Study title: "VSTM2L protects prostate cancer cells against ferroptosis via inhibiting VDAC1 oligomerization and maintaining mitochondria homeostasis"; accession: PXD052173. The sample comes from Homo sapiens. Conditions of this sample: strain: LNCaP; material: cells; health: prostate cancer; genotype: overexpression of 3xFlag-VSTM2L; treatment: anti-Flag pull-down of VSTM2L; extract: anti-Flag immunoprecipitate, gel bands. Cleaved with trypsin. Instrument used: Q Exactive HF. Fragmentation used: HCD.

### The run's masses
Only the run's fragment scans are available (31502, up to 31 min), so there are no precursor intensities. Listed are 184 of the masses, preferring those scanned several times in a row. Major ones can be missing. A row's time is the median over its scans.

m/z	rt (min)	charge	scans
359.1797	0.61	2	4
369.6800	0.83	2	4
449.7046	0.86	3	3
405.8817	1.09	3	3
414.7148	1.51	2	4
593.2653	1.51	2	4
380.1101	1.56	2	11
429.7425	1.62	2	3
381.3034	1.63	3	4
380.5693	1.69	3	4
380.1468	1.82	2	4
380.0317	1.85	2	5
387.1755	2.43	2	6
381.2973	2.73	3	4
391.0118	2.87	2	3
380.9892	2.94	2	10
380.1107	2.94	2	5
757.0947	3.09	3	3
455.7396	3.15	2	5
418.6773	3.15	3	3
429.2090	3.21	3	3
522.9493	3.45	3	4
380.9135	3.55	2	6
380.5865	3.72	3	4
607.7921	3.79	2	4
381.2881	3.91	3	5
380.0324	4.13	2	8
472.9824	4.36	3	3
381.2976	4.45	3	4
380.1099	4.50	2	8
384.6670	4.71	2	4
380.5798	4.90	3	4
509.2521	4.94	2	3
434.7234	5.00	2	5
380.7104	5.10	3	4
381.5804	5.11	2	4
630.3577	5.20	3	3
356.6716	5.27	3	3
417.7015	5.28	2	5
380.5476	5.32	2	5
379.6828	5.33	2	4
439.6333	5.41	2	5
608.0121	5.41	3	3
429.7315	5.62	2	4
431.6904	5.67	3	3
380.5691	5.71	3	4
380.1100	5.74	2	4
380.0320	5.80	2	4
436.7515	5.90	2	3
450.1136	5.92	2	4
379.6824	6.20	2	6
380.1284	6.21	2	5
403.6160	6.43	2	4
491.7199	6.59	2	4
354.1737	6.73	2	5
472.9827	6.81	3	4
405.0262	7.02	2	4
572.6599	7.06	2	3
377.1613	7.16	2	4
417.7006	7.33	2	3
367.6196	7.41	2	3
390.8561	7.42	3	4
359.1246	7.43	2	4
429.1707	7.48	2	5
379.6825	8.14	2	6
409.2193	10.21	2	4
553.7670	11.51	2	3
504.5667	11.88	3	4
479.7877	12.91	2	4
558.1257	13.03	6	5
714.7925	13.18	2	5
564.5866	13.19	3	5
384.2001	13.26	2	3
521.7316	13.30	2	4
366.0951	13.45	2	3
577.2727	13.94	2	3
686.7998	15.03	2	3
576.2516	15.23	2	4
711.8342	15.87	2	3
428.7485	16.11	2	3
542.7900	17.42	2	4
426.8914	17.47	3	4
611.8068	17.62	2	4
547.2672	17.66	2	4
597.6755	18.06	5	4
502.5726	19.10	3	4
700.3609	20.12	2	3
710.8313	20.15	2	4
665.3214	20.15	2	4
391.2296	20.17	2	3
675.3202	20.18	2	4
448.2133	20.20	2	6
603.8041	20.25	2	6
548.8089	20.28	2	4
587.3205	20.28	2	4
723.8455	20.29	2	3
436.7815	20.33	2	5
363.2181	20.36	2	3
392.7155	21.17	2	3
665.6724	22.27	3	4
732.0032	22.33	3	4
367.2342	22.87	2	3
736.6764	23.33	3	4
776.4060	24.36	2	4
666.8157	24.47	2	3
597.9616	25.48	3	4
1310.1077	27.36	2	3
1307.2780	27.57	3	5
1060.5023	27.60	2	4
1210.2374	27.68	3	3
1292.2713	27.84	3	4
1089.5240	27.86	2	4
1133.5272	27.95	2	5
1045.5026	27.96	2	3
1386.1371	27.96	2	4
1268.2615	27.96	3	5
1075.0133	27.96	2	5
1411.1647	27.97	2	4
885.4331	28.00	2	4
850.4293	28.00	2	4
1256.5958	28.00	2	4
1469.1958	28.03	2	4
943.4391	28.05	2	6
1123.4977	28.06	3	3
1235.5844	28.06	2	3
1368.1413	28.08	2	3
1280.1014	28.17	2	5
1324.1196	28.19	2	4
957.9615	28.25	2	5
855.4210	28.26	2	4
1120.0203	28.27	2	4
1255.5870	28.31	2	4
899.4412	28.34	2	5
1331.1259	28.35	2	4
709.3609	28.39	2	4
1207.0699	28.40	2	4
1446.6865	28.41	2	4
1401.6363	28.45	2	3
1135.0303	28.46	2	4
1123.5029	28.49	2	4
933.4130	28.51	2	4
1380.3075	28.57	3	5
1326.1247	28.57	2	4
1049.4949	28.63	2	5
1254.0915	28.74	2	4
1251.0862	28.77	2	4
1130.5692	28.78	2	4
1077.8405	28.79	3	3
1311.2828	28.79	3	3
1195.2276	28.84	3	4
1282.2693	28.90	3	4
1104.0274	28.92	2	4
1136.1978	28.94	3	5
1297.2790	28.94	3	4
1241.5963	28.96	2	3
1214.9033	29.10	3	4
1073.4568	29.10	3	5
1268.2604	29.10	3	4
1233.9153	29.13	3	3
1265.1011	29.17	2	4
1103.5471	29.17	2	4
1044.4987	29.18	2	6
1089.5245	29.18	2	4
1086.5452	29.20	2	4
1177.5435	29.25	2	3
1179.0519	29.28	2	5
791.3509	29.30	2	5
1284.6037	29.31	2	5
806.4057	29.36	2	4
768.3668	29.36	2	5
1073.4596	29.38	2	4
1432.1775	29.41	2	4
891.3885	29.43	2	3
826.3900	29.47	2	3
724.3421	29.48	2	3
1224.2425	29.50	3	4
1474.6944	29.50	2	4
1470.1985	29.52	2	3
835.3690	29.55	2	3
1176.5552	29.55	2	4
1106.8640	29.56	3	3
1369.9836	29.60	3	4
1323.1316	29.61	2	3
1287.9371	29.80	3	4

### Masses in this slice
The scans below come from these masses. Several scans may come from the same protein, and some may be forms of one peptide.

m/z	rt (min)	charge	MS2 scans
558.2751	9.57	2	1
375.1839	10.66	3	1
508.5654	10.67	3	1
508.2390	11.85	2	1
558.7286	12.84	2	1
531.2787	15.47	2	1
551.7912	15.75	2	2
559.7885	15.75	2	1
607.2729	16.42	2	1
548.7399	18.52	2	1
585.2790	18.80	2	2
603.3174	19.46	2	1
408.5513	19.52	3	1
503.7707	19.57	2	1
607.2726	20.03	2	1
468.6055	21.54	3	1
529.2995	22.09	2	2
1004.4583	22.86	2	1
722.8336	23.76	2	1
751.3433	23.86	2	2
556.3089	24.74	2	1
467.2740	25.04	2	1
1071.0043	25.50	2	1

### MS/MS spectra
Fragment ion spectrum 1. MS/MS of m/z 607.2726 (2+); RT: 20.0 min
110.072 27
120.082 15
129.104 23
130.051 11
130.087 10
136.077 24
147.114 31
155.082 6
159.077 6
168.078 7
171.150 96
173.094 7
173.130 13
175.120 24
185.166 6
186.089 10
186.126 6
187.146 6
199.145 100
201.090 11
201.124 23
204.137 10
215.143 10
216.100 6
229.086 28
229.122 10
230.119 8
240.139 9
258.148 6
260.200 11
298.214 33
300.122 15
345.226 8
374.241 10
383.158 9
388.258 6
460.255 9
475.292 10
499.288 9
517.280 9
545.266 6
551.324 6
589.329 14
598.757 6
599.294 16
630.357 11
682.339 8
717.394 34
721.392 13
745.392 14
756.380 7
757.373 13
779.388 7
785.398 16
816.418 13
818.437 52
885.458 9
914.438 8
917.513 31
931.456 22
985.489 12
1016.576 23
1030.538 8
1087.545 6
Assigned peaks: 147.114 -> y1, 260.200 -> y2, 388.258 -> y3, 551.324 -> y4, 785.398 -> y6, 914.438 -> y7, 985.489 -> y8, 229.086 -> b2, 300.122 -> b3, 129.104 -> y1-H2O, 130.087 -> y1-NH3, 721.392 -> y6-CH4SO, 201.090 -> a2, 598.757 -> prec-NH3++, 136.077 -> immonium Y
Best hit: [Formyl]-AEAESM[Oxidation]YQIK
Probability: 0.85
Competing matches: anything else (0.15)

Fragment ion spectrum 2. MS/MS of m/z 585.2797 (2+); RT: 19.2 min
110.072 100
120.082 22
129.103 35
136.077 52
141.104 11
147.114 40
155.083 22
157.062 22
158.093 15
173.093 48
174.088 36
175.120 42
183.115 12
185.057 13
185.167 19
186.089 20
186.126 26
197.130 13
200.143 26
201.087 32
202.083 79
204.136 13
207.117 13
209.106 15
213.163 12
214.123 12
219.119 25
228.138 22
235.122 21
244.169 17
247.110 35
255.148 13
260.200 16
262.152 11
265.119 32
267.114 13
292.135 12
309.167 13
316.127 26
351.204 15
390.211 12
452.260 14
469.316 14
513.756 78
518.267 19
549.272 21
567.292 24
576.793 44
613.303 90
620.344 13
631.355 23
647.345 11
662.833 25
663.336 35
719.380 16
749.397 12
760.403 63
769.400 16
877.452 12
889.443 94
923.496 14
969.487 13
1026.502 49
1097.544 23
Assigned peaks: 147.114 -> y1, 260.200 -> y2, 769.400 -> y6, 969.487 -> y8, 201.087 -> b2, 129.103 -> y1-H2O, 173.093 -> a2, 136.077 -> immonium Y
Best hit: AEAESMYQIK
Probability: 0.90

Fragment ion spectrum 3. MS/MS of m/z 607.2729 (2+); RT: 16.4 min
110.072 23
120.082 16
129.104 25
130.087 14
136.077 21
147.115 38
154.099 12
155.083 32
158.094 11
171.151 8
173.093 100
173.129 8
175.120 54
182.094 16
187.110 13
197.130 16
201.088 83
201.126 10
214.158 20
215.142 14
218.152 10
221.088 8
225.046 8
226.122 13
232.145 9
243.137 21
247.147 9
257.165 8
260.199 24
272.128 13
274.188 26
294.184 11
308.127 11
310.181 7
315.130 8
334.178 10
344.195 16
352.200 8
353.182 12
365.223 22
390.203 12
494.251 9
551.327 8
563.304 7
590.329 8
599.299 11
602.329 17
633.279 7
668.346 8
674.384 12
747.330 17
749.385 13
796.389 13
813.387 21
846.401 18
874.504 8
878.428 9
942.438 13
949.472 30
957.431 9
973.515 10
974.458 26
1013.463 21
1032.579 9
The same precursor as scan 1, but 4 min earlier. A modification may sit on another residue here, which would move the fragments between the two sites. Shared peaks include that scan's y1, y2 and y4.
Assigned peaks: 147.115 -> y1, 260.199 -> y2, 551.327 -> y4, 813.387 -> y6, 942.438 -> y7, 1013.463 -> y8, 201.088 -> b2, 272.128 -> b3, 129.104 -> y1-H2O, 130.087 -> y1-NH3, 949.472 -> y8-CH4SO, 173.093 -> a2, 136.077 -> immonium Y
Best hit: AEAES[Formyl]M[Oxidation]YQIK
Probability: 0.90

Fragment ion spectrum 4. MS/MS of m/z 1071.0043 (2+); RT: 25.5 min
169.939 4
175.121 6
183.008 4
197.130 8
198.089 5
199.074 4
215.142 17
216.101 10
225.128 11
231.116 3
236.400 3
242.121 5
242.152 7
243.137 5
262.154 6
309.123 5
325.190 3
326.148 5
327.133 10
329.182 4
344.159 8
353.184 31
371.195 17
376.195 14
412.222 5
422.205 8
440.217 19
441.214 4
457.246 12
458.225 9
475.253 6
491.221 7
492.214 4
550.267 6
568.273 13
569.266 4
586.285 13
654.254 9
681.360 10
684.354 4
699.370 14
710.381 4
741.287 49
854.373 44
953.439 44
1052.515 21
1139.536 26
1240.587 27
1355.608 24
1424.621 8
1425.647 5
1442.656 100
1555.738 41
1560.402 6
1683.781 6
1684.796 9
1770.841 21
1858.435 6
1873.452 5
Assigned peaks: 175.121 -> y1, 262.154 -> y2, 376.195 -> y3, 491.221 -> y4, 654.254 -> y5, 741.287 -> y6, 854.373 -> y7, 953.439 -> y8, 1052.515 -> y9, 1139.536 -> y10, 1240.587 -> y11, 1355.608 -> y12, 1442.656 -> y13, 1555.738 -> y14, 1683.781 -> y15, 1770.841 -> y16, 243.137 -> b2, 371.195 -> b3, 458.225 -> b4, 586.285 -> b5, 699.370 -> b6, 1424.621 -> y13-H2O, 225.128 -> b2-H2O, 353.184 -> b3-H2O, 440.217 -> b4-H2O, 568.273 -> b5-H2O, 569.266 -> b5-NH3, 681.360 -> b6-H2O, 215.142 -> a2, 242.152 -> internal LQ, 326.148 -> internal QSQ-H2O, 329.182 -> internal LQS, 344.159 -> internal QSQ, 457.246 -> internal LQSQ, 1684.796 -> y15 13C
Best hit: ELQSQISDTSVVLSM[Dioxidation]DNSR
Probability: 0.90

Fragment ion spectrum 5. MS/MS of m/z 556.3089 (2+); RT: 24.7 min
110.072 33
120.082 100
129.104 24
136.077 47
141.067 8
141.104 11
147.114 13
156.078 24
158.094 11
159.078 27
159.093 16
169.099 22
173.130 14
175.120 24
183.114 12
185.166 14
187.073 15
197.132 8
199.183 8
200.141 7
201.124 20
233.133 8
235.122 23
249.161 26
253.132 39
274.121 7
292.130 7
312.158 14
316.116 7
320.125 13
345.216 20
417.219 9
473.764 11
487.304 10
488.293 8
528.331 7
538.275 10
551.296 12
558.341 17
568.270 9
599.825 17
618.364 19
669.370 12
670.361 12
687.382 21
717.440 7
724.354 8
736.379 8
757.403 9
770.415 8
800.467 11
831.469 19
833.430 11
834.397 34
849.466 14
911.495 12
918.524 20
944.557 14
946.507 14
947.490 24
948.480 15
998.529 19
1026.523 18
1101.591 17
Assigned peaks: 175.120 -> y1, 487.304 -> y4, 558.341 -> y5, 687.382 -> y6, 800.467 -> y7, 911.495 -> y8, 998.529 -> y9, 201.124 -> b2, 312.158 -> b3, 158.094 -> y1-NH3, 669.370 -> y6-H2O, 670.361 -> y6-NH3, 183.114 -> b2-H2O, 173.130 -> a2
Best hit: LSE[Dehydrated]LEAALQR
Probability: 0.90

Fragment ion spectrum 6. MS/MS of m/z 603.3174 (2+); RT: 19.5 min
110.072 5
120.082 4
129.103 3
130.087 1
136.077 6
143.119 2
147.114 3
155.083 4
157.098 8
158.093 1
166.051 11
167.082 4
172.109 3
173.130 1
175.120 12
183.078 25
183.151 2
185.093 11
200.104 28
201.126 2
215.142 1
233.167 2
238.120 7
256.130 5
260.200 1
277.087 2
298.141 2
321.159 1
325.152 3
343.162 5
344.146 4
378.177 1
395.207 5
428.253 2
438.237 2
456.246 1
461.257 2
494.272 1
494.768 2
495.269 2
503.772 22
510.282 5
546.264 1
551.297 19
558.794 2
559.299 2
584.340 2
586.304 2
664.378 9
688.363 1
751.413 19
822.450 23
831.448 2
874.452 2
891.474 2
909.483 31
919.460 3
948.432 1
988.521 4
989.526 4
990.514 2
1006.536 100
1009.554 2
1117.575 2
Assigned peaks: 175.120 -> y1, 395.207 -> y3, 494.272 -> y4, 551.297 -> y5, 664.378 -> y6, 751.413 -> y7, 822.450 -> y8, 909.483 -> y9, 1006.536 -> y10, 503.772 -> y10++, 200.104 -> b2, 158.093 -> y1-NH3, 321.159 -> y2-NH3, 378.177 -> y3-NH3, 891.474 -> y9-H2O, 988.521 -> y10-H2O, 494.768 -> y10-H2O++, 1117.575 -> y11-NH3, 558.794 -> y11-H2O++, 183.078 -> b2-NH3, 172.109 -> a2, 129.103 -> internal GV-CO, 157.098 -> internal GV, 167.082 -> internal PS-H2O, 173.130 -> internal SL-CO, 185.093 -> internal PS, 201.126 -> internal SL, 238.120 -> internal PSA-H2O, 256.130 -> internal PSA, 343.162 -> internal PSAS, 456.246 -> internal PSASL, 136.077 -> immonium Y, 559.299 -> y11-H2O++ 13C, 989.526 -> y10-H2O 13C
Best hit: AQPSASLGVGYR
Probability: 0.99

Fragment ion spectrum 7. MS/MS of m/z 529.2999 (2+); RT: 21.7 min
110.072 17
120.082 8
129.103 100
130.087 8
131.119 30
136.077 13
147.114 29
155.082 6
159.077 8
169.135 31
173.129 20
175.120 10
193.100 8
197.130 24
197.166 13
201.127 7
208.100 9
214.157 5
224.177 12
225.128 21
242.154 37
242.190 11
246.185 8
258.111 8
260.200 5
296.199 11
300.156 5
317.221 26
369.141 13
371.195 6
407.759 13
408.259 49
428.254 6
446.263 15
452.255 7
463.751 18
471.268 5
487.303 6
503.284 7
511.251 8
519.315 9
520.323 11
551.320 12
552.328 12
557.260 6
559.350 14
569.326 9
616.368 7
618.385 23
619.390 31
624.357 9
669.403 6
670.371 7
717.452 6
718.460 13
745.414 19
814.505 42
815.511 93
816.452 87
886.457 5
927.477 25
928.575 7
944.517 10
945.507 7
Assigned peaks: 147.114 -> y1, 260.200 -> y2, 317.221 -> y3, 446.263 -> y4, 559.350 -> y5, 745.414 -> y6, 816.452 -> y7, 944.517 -> y8, 242.154 -> b2, 129.103 -> y1-H2O, 130.087 -> y1-NH3, 242.190 -> y2-H2O, 428.254 -> y4-H2O, 927.477 -> y8-NH3, 463.751 -> y8-H2O++, 225.128 -> b2-NH3, 214.157 -> a2, 300.156 -> internal IEG, 371.195 -> internal AE[Carbamidomethyl]I
Best hit: LQAE[Carbamidomethyl]IEGLK
Probability: 0.75
Competing matches: anything else (0.25)

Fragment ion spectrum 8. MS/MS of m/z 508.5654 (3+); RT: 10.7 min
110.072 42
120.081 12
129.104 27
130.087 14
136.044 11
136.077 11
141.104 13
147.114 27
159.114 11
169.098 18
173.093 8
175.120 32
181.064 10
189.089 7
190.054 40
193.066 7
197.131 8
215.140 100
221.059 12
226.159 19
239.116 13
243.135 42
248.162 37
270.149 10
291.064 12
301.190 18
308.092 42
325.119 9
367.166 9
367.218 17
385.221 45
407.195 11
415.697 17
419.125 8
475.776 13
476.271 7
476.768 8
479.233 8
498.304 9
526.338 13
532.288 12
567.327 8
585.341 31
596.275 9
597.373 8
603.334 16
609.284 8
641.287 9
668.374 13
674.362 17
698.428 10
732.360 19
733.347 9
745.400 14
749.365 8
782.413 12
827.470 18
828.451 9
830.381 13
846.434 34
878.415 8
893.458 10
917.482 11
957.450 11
Assigned peaks: 147.114 -> y1, 248.162 -> y2, 385.221 -> y3, 498.304 -> y4, 585.341 -> y5, 641.287 -> y11++, 243.135 -> b2, 129.104 -> y1-H2O, 130.087 -> y1-NH3, 567.327 -> y5-H2O, 668.374 -> y6-CH4SO, 957.450 -> y8-NH3, 479.233 -> y8-NH3++, 609.284 -> y11-CH4SO++, 215.140 -> a2, 308.092 -> internal SGM[Dioxidation], 110.072 -> immonium H
Best hit: LESGM[Dioxidation]QNM[Oxidation]SIHTK
Probability: 0.85
Competing matches: anything else (0.15)

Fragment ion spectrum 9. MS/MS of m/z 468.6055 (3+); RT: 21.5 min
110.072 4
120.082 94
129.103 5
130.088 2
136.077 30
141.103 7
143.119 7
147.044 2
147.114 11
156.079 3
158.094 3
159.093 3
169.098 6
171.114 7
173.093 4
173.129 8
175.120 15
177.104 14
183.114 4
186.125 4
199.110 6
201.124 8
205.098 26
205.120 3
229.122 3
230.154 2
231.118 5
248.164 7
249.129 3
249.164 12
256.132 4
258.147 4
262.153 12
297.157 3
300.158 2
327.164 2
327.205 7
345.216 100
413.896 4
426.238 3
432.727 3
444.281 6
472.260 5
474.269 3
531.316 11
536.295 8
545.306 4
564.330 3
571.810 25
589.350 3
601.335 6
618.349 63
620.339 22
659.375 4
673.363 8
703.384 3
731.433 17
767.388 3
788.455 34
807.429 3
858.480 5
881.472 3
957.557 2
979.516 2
Assigned peaks: 175.120 -> y1, 474.269 -> y4, 545.306 -> y5, 673.363 -> y6, 858.480 -> y7, 957.557 -> y8, 564.330 -> y10++, 158.094 -> y1-NH3, 229.122 -> y4-NH3++, 249.164 -> a2, 136.077 -> immonium Y
Best hit: YIGIVK[Carbamidomethyl]QAGLER
Probability: 0.75
Competing matches: anything else (0.25)

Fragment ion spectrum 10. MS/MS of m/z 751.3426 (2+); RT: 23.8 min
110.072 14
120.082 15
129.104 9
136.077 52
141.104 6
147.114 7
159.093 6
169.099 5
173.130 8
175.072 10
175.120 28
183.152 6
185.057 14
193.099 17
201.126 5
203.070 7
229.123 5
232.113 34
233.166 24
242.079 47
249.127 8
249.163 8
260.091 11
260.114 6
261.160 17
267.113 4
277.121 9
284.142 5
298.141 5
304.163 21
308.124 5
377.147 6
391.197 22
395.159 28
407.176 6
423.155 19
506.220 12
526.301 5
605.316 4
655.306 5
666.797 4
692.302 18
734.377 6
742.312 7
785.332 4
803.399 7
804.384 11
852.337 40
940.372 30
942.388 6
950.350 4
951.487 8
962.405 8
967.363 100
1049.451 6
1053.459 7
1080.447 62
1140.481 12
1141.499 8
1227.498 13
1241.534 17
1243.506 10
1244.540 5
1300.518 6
Assigned peaks: 175.120 -> y1, 304.163 -> y2, 940.372 -> y7, 1053.459 -> y8, 1140.481 -> y9, 1241.534 -> y10, 261.160 -> b2, 233.166 -> a2, 120.082 -> immonium F, 136.077 -> immonium Y
Best hit: IFTSIGED[Carbamidomethyl]YDER
Probability: 0.25
Competing matches: IFTSIGEDYD[Carbamidomethyl]ER (0.25); IFTSIGE[Carbamidomethyl]DYDER (0.20); anything else (0.30)
Same sequence; the site is what is uncertain.

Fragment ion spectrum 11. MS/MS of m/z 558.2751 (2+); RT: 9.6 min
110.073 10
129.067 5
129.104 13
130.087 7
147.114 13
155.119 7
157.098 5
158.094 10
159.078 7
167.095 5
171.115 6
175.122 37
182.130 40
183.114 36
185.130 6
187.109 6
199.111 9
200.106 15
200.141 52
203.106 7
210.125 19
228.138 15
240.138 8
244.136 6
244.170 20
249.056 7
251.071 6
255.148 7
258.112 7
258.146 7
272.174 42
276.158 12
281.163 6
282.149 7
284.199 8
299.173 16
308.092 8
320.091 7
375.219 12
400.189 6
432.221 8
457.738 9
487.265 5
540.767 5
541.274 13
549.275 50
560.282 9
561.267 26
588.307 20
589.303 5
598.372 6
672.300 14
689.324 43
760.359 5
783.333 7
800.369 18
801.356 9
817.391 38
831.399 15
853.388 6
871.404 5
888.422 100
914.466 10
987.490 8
Assigned peaks: 175.122 -> y1, 432.221 -> y3, 561.267 -> y4, 689.324 -> y5, 817.391 -> y6, 888.422 -> y7, 987.490 -> y8, 228.138 -> b2, 299.173 -> b3, 158.094 -> y1-NH3, 672.300 -> y5-NH3, 800.369 -> y6-NH3, 400.189 -> y6-H2O++, 871.404 -> y7-NH3, 210.125 -> b2-H2O, 281.163 -> b3-H2O, 282.149 -> b3-NH3, 200.141 -> a2, 549.275 -> prec-H2O++, 171.115 -> internal VA, 200.106 -> internal AQ, 258.112 -> internal QE
Best hit: QVAQQEAE[Carbamidomethyl]R
Probability: 0.70
Competing matches: anything else (0.30)

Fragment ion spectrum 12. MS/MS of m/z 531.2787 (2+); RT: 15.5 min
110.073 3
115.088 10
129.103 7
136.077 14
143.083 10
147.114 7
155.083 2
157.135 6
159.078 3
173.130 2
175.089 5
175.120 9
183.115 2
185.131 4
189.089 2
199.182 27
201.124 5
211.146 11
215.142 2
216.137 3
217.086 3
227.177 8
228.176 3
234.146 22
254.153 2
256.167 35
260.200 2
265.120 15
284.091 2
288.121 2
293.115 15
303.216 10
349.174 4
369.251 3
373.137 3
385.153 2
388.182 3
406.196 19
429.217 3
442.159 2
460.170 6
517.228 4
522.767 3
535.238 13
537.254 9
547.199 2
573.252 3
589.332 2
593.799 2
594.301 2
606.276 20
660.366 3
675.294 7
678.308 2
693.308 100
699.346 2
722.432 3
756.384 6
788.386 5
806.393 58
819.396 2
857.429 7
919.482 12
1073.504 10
Assigned peaks: 147.114 -> y1, 234.146 -> y2, 349.174 -> y3, 406.196 -> y4, 535.238 -> y5, 606.276 -> y6, 693.308 -> y7, 806.393 -> y8, 919.482 -> y9, 143.083 -> b2, 256.167 -> b3, 369.251 -> b4, 129.103 -> y1-H2O, 216.137 -> y2-H2O, 388.182 -> y4-H2O, 517.228 -> y5-H2O, 675.294 -> y7-H2O, 788.386 -> y8-H2O, 115.088 -> a2, 522.767 -> prec-NH3++, 157.135 -> internal AI-CO, 159.078 -> internal SA, 173.130 -> internal IS-CO, 183.115 -> internal IS-H2O, 185.131 -> internal AI, 199.182 -> internal II-CO, 201.124 -> internal IS, 227.177 -> internal II, 288.121 -> internal SAE, 373.137 -> internal AEGD
Best hit: AAIISAEGDSK
Probability: 0.99

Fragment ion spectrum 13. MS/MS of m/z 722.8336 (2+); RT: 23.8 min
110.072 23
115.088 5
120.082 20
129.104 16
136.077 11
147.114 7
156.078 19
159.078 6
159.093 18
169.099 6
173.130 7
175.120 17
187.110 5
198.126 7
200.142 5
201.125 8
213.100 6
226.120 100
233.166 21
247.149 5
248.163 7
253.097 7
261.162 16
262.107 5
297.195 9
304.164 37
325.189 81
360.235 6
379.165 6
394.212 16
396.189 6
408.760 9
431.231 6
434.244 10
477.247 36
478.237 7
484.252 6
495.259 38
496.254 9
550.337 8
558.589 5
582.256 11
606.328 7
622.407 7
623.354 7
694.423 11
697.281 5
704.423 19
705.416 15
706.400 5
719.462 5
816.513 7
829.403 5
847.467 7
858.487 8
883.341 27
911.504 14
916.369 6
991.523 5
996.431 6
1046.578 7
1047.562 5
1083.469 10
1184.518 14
Assigned peaks: 175.120 -> y1, 304.164 -> y2, 582.256 -> y4, 697.281 -> y5, 883.341 -> y7, 996.431 -> y8, 1083.469 -> y9, 1184.518 -> y10, 261.162 -> b2, 431.231 -> b4-H2O, 233.166 -> a2, 120.082 -> immonium F, 136.077 -> immonium Y
Best hit: IFTSIGEDYDER
Probability: 0.99

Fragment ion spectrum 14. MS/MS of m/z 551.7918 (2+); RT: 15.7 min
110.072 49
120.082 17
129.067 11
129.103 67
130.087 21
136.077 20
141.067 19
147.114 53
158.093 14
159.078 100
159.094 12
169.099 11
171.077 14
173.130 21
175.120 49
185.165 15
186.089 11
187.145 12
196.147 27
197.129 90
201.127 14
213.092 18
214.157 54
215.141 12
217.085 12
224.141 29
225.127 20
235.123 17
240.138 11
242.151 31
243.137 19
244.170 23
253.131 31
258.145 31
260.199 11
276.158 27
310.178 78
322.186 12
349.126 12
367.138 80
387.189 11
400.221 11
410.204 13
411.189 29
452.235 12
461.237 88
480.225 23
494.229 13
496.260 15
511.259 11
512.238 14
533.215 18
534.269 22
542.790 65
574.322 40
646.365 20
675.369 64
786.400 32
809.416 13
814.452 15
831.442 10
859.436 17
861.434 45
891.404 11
Assigned peaks: 147.114 -> y1, 276.158 -> y2, 461.237 -> y4, 574.322 -> y5, 675.369 -> y6, 861.434 -> y7, 242.151 -> b2, 129.103 -> y1-H2O, 130.087 -> y1-NH3, 258.145 -> y2-H2O, 387.189 -> y3-NH3, 224.141 -> b2-H2O, 225.127 -> b2-NH3, 410.204 -> b3-H2O, 411.189 -> b3-NH3, 512.238 -> b4-NH3, 809.416 -> b7-H2O, 214.157 -> a2, 400.221 -> a3, 542.790 -> prec-H2O++
Best hit: QLE[Carbamidomethyl]TLGQEK
Probability: 0.90

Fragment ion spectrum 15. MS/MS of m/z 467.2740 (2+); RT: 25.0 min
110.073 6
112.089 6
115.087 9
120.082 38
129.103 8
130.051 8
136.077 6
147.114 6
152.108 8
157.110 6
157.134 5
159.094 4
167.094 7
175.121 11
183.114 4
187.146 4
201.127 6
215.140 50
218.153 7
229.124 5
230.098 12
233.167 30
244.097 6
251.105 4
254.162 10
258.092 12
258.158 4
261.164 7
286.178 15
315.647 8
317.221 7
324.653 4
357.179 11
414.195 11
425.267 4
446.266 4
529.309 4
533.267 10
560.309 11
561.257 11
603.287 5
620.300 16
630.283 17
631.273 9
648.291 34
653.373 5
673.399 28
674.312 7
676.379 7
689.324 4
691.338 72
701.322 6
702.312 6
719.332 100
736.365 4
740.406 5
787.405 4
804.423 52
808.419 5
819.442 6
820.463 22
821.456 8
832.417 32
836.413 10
Assigned peaks: 147.114 -> y1, 218.153 -> y2, 317.221 -> y3, 446.266 -> y4, 560.309 -> y5, 673.399 -> y6, 820.463 -> y7, 261.164 -> b2, 129.103 -> y1-H2O, 201.127 -> y2-NH3, 233.167 -> a2, 120.082 -> immonium F
Best hit: LFLNEVAK
Probability: 0.99

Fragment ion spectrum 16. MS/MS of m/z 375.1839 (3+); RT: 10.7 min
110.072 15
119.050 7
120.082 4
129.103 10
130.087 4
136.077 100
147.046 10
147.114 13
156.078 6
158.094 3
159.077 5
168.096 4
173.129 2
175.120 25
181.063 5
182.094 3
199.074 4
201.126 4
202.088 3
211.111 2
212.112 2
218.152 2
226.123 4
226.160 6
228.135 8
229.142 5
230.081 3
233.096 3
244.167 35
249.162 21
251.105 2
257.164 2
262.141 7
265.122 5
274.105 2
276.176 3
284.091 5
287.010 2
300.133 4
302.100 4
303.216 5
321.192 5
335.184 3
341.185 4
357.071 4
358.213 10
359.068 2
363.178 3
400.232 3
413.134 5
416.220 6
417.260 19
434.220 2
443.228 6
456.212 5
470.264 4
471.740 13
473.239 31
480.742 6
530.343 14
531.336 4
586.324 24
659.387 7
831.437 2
Assigned peaks: none
Best hit: no confident match

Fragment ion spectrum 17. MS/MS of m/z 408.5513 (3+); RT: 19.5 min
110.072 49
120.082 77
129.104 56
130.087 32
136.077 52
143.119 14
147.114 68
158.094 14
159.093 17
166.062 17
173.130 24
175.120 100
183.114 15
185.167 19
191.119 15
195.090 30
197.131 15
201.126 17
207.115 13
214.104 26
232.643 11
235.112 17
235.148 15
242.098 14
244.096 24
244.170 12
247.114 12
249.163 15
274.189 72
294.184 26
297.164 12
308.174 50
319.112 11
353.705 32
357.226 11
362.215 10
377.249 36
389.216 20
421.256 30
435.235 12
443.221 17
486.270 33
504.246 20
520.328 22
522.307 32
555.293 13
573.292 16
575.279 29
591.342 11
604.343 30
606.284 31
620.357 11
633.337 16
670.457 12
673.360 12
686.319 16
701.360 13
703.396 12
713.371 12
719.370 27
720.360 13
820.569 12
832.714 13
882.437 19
Assigned peaks: 175.120 -> y1, 274.189 -> y2, 389.216 -> y3, 504.246 -> y4, 575.279 -> y5, 195.090 -> b2, 308.174 -> b3, 421.256 -> b4, 520.328 -> b5, 158.094 -> y1-NH3, 686.319 -> y6-H2O, 110.072 -> immonium H
Best hit: GHLLVEADDVR
Probability: 0.99

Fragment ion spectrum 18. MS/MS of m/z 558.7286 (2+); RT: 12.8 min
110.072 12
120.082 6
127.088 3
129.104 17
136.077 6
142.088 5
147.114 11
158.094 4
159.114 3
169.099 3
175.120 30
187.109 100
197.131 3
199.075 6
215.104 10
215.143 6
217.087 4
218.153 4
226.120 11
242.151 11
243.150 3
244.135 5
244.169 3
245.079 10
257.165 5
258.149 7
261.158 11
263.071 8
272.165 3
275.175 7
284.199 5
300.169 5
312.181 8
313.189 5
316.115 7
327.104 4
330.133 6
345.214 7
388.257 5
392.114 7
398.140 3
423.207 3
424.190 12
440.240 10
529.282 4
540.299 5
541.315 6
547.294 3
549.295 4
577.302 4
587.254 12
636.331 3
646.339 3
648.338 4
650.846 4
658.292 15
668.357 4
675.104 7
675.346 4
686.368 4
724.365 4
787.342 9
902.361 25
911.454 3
Assigned peaks: 147.114 -> y1, 261.158 -> y2, 424.190 -> y3, 587.254 -> y4, 658.292 -> y5, 787.342 -> y6, 902.361 -> y7, 215.104 -> b2, 330.133 -> b3, 129.104 -> y1-H2O, 187.109 -> a2, 245.079 -> internal DE, 316.115 -> internal DEA, 327.104 -> internal YM[Dioxidation], 398.140 -> internal AYM[Dioxidation], 136.077 -> immonium Y
Best hit: DVDEAYM[Dioxidation]NK
Probability: 0.90

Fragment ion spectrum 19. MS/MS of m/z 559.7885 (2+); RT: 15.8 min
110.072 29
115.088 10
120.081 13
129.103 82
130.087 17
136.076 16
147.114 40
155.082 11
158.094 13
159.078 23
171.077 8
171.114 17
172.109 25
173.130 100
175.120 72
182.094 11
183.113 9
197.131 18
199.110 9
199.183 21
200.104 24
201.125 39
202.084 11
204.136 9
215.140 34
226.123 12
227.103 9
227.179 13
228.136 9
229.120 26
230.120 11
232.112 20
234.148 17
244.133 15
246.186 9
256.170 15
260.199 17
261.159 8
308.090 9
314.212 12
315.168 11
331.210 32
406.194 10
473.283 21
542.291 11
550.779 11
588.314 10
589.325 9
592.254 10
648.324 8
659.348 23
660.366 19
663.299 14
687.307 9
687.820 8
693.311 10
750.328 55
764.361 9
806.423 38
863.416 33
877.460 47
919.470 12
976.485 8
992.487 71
Against scan 12, this peptide measures about 57.02 Da heavier. Recurring here: that scan's b3, y1, y2 and y4. Shifted by that mass: scan 12's y5 to 592.254, y6 to 663.299, y7 to 750.328, y8 to 863.416, y9 to 976.485.
Assigned peaks: 147.114 -> y1, 234.148 -> y2, 406.194 -> y4, 592.254 -> y5, 663.299 -> y6, 750.328 -> y7, 863.416 -> y8, 976.485 -> y9, 256.170 -> b3, 129.103 -> y1-H2O, 130.087 -> y1-NH3, 115.088 -> a2, 550.779 -> prec-H2O++
Best hit: AAIISAE[Carbamidomethyl]GDSK
Probability: 0.50
Competing matches: AAIISAEGD[Carbamidomethyl]SK (0.20); anything else (0.30)
Same sequence; the site is what is uncertain.

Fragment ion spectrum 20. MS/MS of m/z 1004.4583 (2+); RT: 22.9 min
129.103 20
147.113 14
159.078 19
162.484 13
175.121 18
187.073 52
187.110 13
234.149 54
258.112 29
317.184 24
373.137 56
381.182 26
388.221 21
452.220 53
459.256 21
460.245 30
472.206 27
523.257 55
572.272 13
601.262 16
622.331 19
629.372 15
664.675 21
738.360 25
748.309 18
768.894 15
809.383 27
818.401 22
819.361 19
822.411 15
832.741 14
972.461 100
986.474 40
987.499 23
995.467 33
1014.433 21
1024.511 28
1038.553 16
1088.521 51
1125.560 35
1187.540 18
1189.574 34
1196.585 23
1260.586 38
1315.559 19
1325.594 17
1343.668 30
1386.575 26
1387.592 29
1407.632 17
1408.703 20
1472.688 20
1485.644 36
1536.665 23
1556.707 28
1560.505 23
Assigned peaks: 147.113 -> y1, 234.149 -> y2, 381.182 -> y3, 452.220 -> y4, 523.257 -> y5, 622.331 -> y6, 822.411 -> y8, 1088.521 -> y10, 1189.574 -> y11, 1260.586 -> y12, 1407.632 -> y13, 818.401 -> y15++, 187.073 -> b2, 258.112 -> b3, 373.137 -> b4, 472.206 -> b5, 601.262 -> b6, 748.309 -> b7, 819.361 -> b8, 1315.559 -> b12, 1386.575 -> b13, 1485.644 -> b14, 1556.707 -> b15, 129.103 -> y1-H2O, 317.184 -> y3-CH4SO, 388.221 -> y4-CH4SO, 459.256 -> y5-CH4SO, 1024.511 -> y10-CH4SO, 1125.560 -> y11-CH4SO, 1343.668 -> y13-CH4SO, 809.383 -> y15-H2O++, 159.078 -> a2, 972.461 -> prec-CH4SO++, 995.467 -> prec-H2O++
Best hit: GEADVEFATHEEAVAAM[Oxidation]SK
Probability: 0.99

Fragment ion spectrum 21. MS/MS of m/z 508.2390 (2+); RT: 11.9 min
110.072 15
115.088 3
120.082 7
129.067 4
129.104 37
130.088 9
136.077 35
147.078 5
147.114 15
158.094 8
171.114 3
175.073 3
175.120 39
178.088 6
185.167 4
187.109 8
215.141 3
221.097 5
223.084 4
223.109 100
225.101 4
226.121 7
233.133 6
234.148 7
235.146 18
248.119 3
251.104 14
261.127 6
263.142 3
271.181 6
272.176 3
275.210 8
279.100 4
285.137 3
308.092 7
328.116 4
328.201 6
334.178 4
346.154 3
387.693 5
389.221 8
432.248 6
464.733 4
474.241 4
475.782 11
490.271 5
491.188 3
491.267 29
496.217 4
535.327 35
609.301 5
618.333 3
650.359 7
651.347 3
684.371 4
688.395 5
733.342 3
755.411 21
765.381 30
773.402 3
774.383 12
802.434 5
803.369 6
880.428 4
Assigned peaks: 147.114 -> y1, 275.210 -> y2, 535.327 -> y4, 650.359 -> y5, 765.381 -> y6, 464.733 -> y7++, 251.104 -> b2, 129.104 -> y1-H2O, 130.088 -> y1-NH3, 223.109 -> a2, 328.116 -> internal DDP, 389.221 -> internal PYK, 136.077 -> immonium Y
Best hit: SYDDPYKK
Probability: 0.99

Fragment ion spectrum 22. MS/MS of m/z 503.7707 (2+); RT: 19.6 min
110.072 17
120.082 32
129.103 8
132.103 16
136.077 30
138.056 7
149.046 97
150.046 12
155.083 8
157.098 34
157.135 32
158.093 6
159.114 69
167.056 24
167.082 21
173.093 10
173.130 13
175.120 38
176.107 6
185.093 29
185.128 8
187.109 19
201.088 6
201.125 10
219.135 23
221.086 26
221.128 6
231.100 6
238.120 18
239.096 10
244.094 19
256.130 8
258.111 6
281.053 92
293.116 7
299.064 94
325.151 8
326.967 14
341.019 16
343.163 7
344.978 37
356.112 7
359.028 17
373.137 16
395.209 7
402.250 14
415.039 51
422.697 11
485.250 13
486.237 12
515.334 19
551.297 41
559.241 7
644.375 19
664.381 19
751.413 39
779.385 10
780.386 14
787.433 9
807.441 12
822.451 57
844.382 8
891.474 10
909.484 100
Relative to scan 6, this peptide measures about 199.09 Da lighter. The peaks in common include scan 6's y1, y3, y5, y6, y7, y8 and y9.
Assigned peaks: 175.120 -> y1, 395.209 -> y3, 551.297 -> y5, 664.381 -> y6, 751.413 -> y7, 822.451 -> y8, 909.484 -> y9, 185.093 -> b2, 256.130 -> b3, 343.163 -> b4, 158.093 -> y1-NH3, 891.474 -> y9-H2O, 167.082 -> b2-H2O, 238.120 -> b3-H2O, 325.151 -> b4-H2O, 157.098 -> a2, 136.077 -> immonium Y
Best hit: PSASLGVGYR
Probability: 0.99

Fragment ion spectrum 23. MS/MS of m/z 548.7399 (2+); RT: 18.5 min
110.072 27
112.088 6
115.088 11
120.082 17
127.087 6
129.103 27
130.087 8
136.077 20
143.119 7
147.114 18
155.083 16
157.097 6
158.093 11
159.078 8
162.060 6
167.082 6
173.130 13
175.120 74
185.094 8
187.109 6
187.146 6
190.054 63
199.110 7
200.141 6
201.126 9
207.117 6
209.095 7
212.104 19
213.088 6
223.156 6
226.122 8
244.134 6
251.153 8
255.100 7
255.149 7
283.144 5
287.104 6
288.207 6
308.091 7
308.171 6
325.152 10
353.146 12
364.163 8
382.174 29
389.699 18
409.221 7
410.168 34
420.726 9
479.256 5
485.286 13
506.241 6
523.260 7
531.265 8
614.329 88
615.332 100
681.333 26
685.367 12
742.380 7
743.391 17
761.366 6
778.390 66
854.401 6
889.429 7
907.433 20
Assigned peaks: 175.120 -> y1, 409.221 -> y3, 523.260 -> y4, 681.333 -> y6, 778.390 -> y7, 389.699 -> y7++, 907.433 -> y8, 190.054 -> b1, 158.093 -> y1-NH3, 506.241 -> y4-NH3, 761.366 -> y7-NH3, 889.429 -> y8-H2O, 255.100 -> b2-CH4SO, 162.060 -> a1, 112.088 -> immonium R-NH3, 120.082 -> immonium F
Best hit: [Acetyl]-M[Oxidation]EPGTNSFR
Probability: 0.99

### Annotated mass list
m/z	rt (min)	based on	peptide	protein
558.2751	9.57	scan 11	QVAQQEAE[Carbamidomethyl]R (uncertain)	PHB1, if the peptide is right
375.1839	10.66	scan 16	unknown	-
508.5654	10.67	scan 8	LESGM[Dioxidation]QNM[Oxidation]SIHTK	KRT8 (or a close relative)
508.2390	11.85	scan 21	SYDDPYKK	RBM14
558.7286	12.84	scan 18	DVDEAYM[Dioxidation]NK	KRT8 (or a close relative)
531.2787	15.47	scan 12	AAIISAEGDSK	PHB1
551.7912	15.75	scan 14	QLE[Carbamidomethyl]TLGQEK	KRT8 (or a close relative)
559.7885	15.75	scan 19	AAIISAE[Carbamidomethyl]GDSK (uncertain)	PHB1, if the peptide is right
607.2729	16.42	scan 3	AEAES[Formyl]M[Oxidation]YQIK	KRT8 (or a close relative)
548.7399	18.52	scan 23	[Acetyl]-M[Oxidation]EPGTNSFR	ZBTB43
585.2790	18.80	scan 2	AEAESMYQIK	KRT8 (or a close relative)
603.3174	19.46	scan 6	AQPSASLGVGYR	RBM14
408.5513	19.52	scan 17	GHLLVEADDVR	TRIM8
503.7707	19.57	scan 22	PSASLGVGYR	RBM14
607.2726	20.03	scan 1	[Formyl]-AEAESM[Oxidation]YQIK	KRT8 (or a close relative)
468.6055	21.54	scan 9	YIGIVK[Carbamidomethyl]QAGLER (uncertain)	HNRNPF, if the peptide is right
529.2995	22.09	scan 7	LQAE[Carbamidomethyl]IEGLK (uncertain)	KRT8 (or a close relative), if the peptide is right
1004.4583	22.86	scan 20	GEADVEFATHEEAVAAM[Oxidation]SK	HNRNPF
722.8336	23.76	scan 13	IFTSIGEDYDER	PHB1
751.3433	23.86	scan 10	IFTSIGED[Carbamidomethyl]YDER (only a guess)	PHB1, if the peptide is right
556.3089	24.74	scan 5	LSE[Dehydrated]LEAALQR	KRT8 (or a close relative)
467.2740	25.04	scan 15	LFLNEVAK	TRIM8
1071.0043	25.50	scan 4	ELQSQISDTSVVLSM[Dioxidation]DNSR	KRT8 (or a close relative)

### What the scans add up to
- Scans 1, 2, 3, 4, 5, 8, 14 and 18: 6 peptides of Keratin, type II cytoskeletal 8 (KRT8, P05787). These scans cover residues 150-158, 199-207, 234-252, 276-285, 353-362 and 402-414 of its 483 residues. 1 of the peptides could also come from a close relative. Scan 7 may belong here too.
- Scans 6, 21 and 22: 3 peptides of RNA-binding protein 14 (RBM14, Q96PK6). These scans cover residues 251-262 and 587-594 of its 669 residues.
- Scans 12 and 13: 2 peptides of Prohibitin 1 (PHB1, P35232). These scans cover residues 106-117 and 209-219 of its 272 residues. Scans 10, 11 and 19 may belong here too.
- Scans 15 and 17: 2 peptides of E3 ubiquitin-protein ligase TRIM8 (TRIM8, Q9BZR9). These scans cover residues 131-141 and 332-339 of its 551 residues.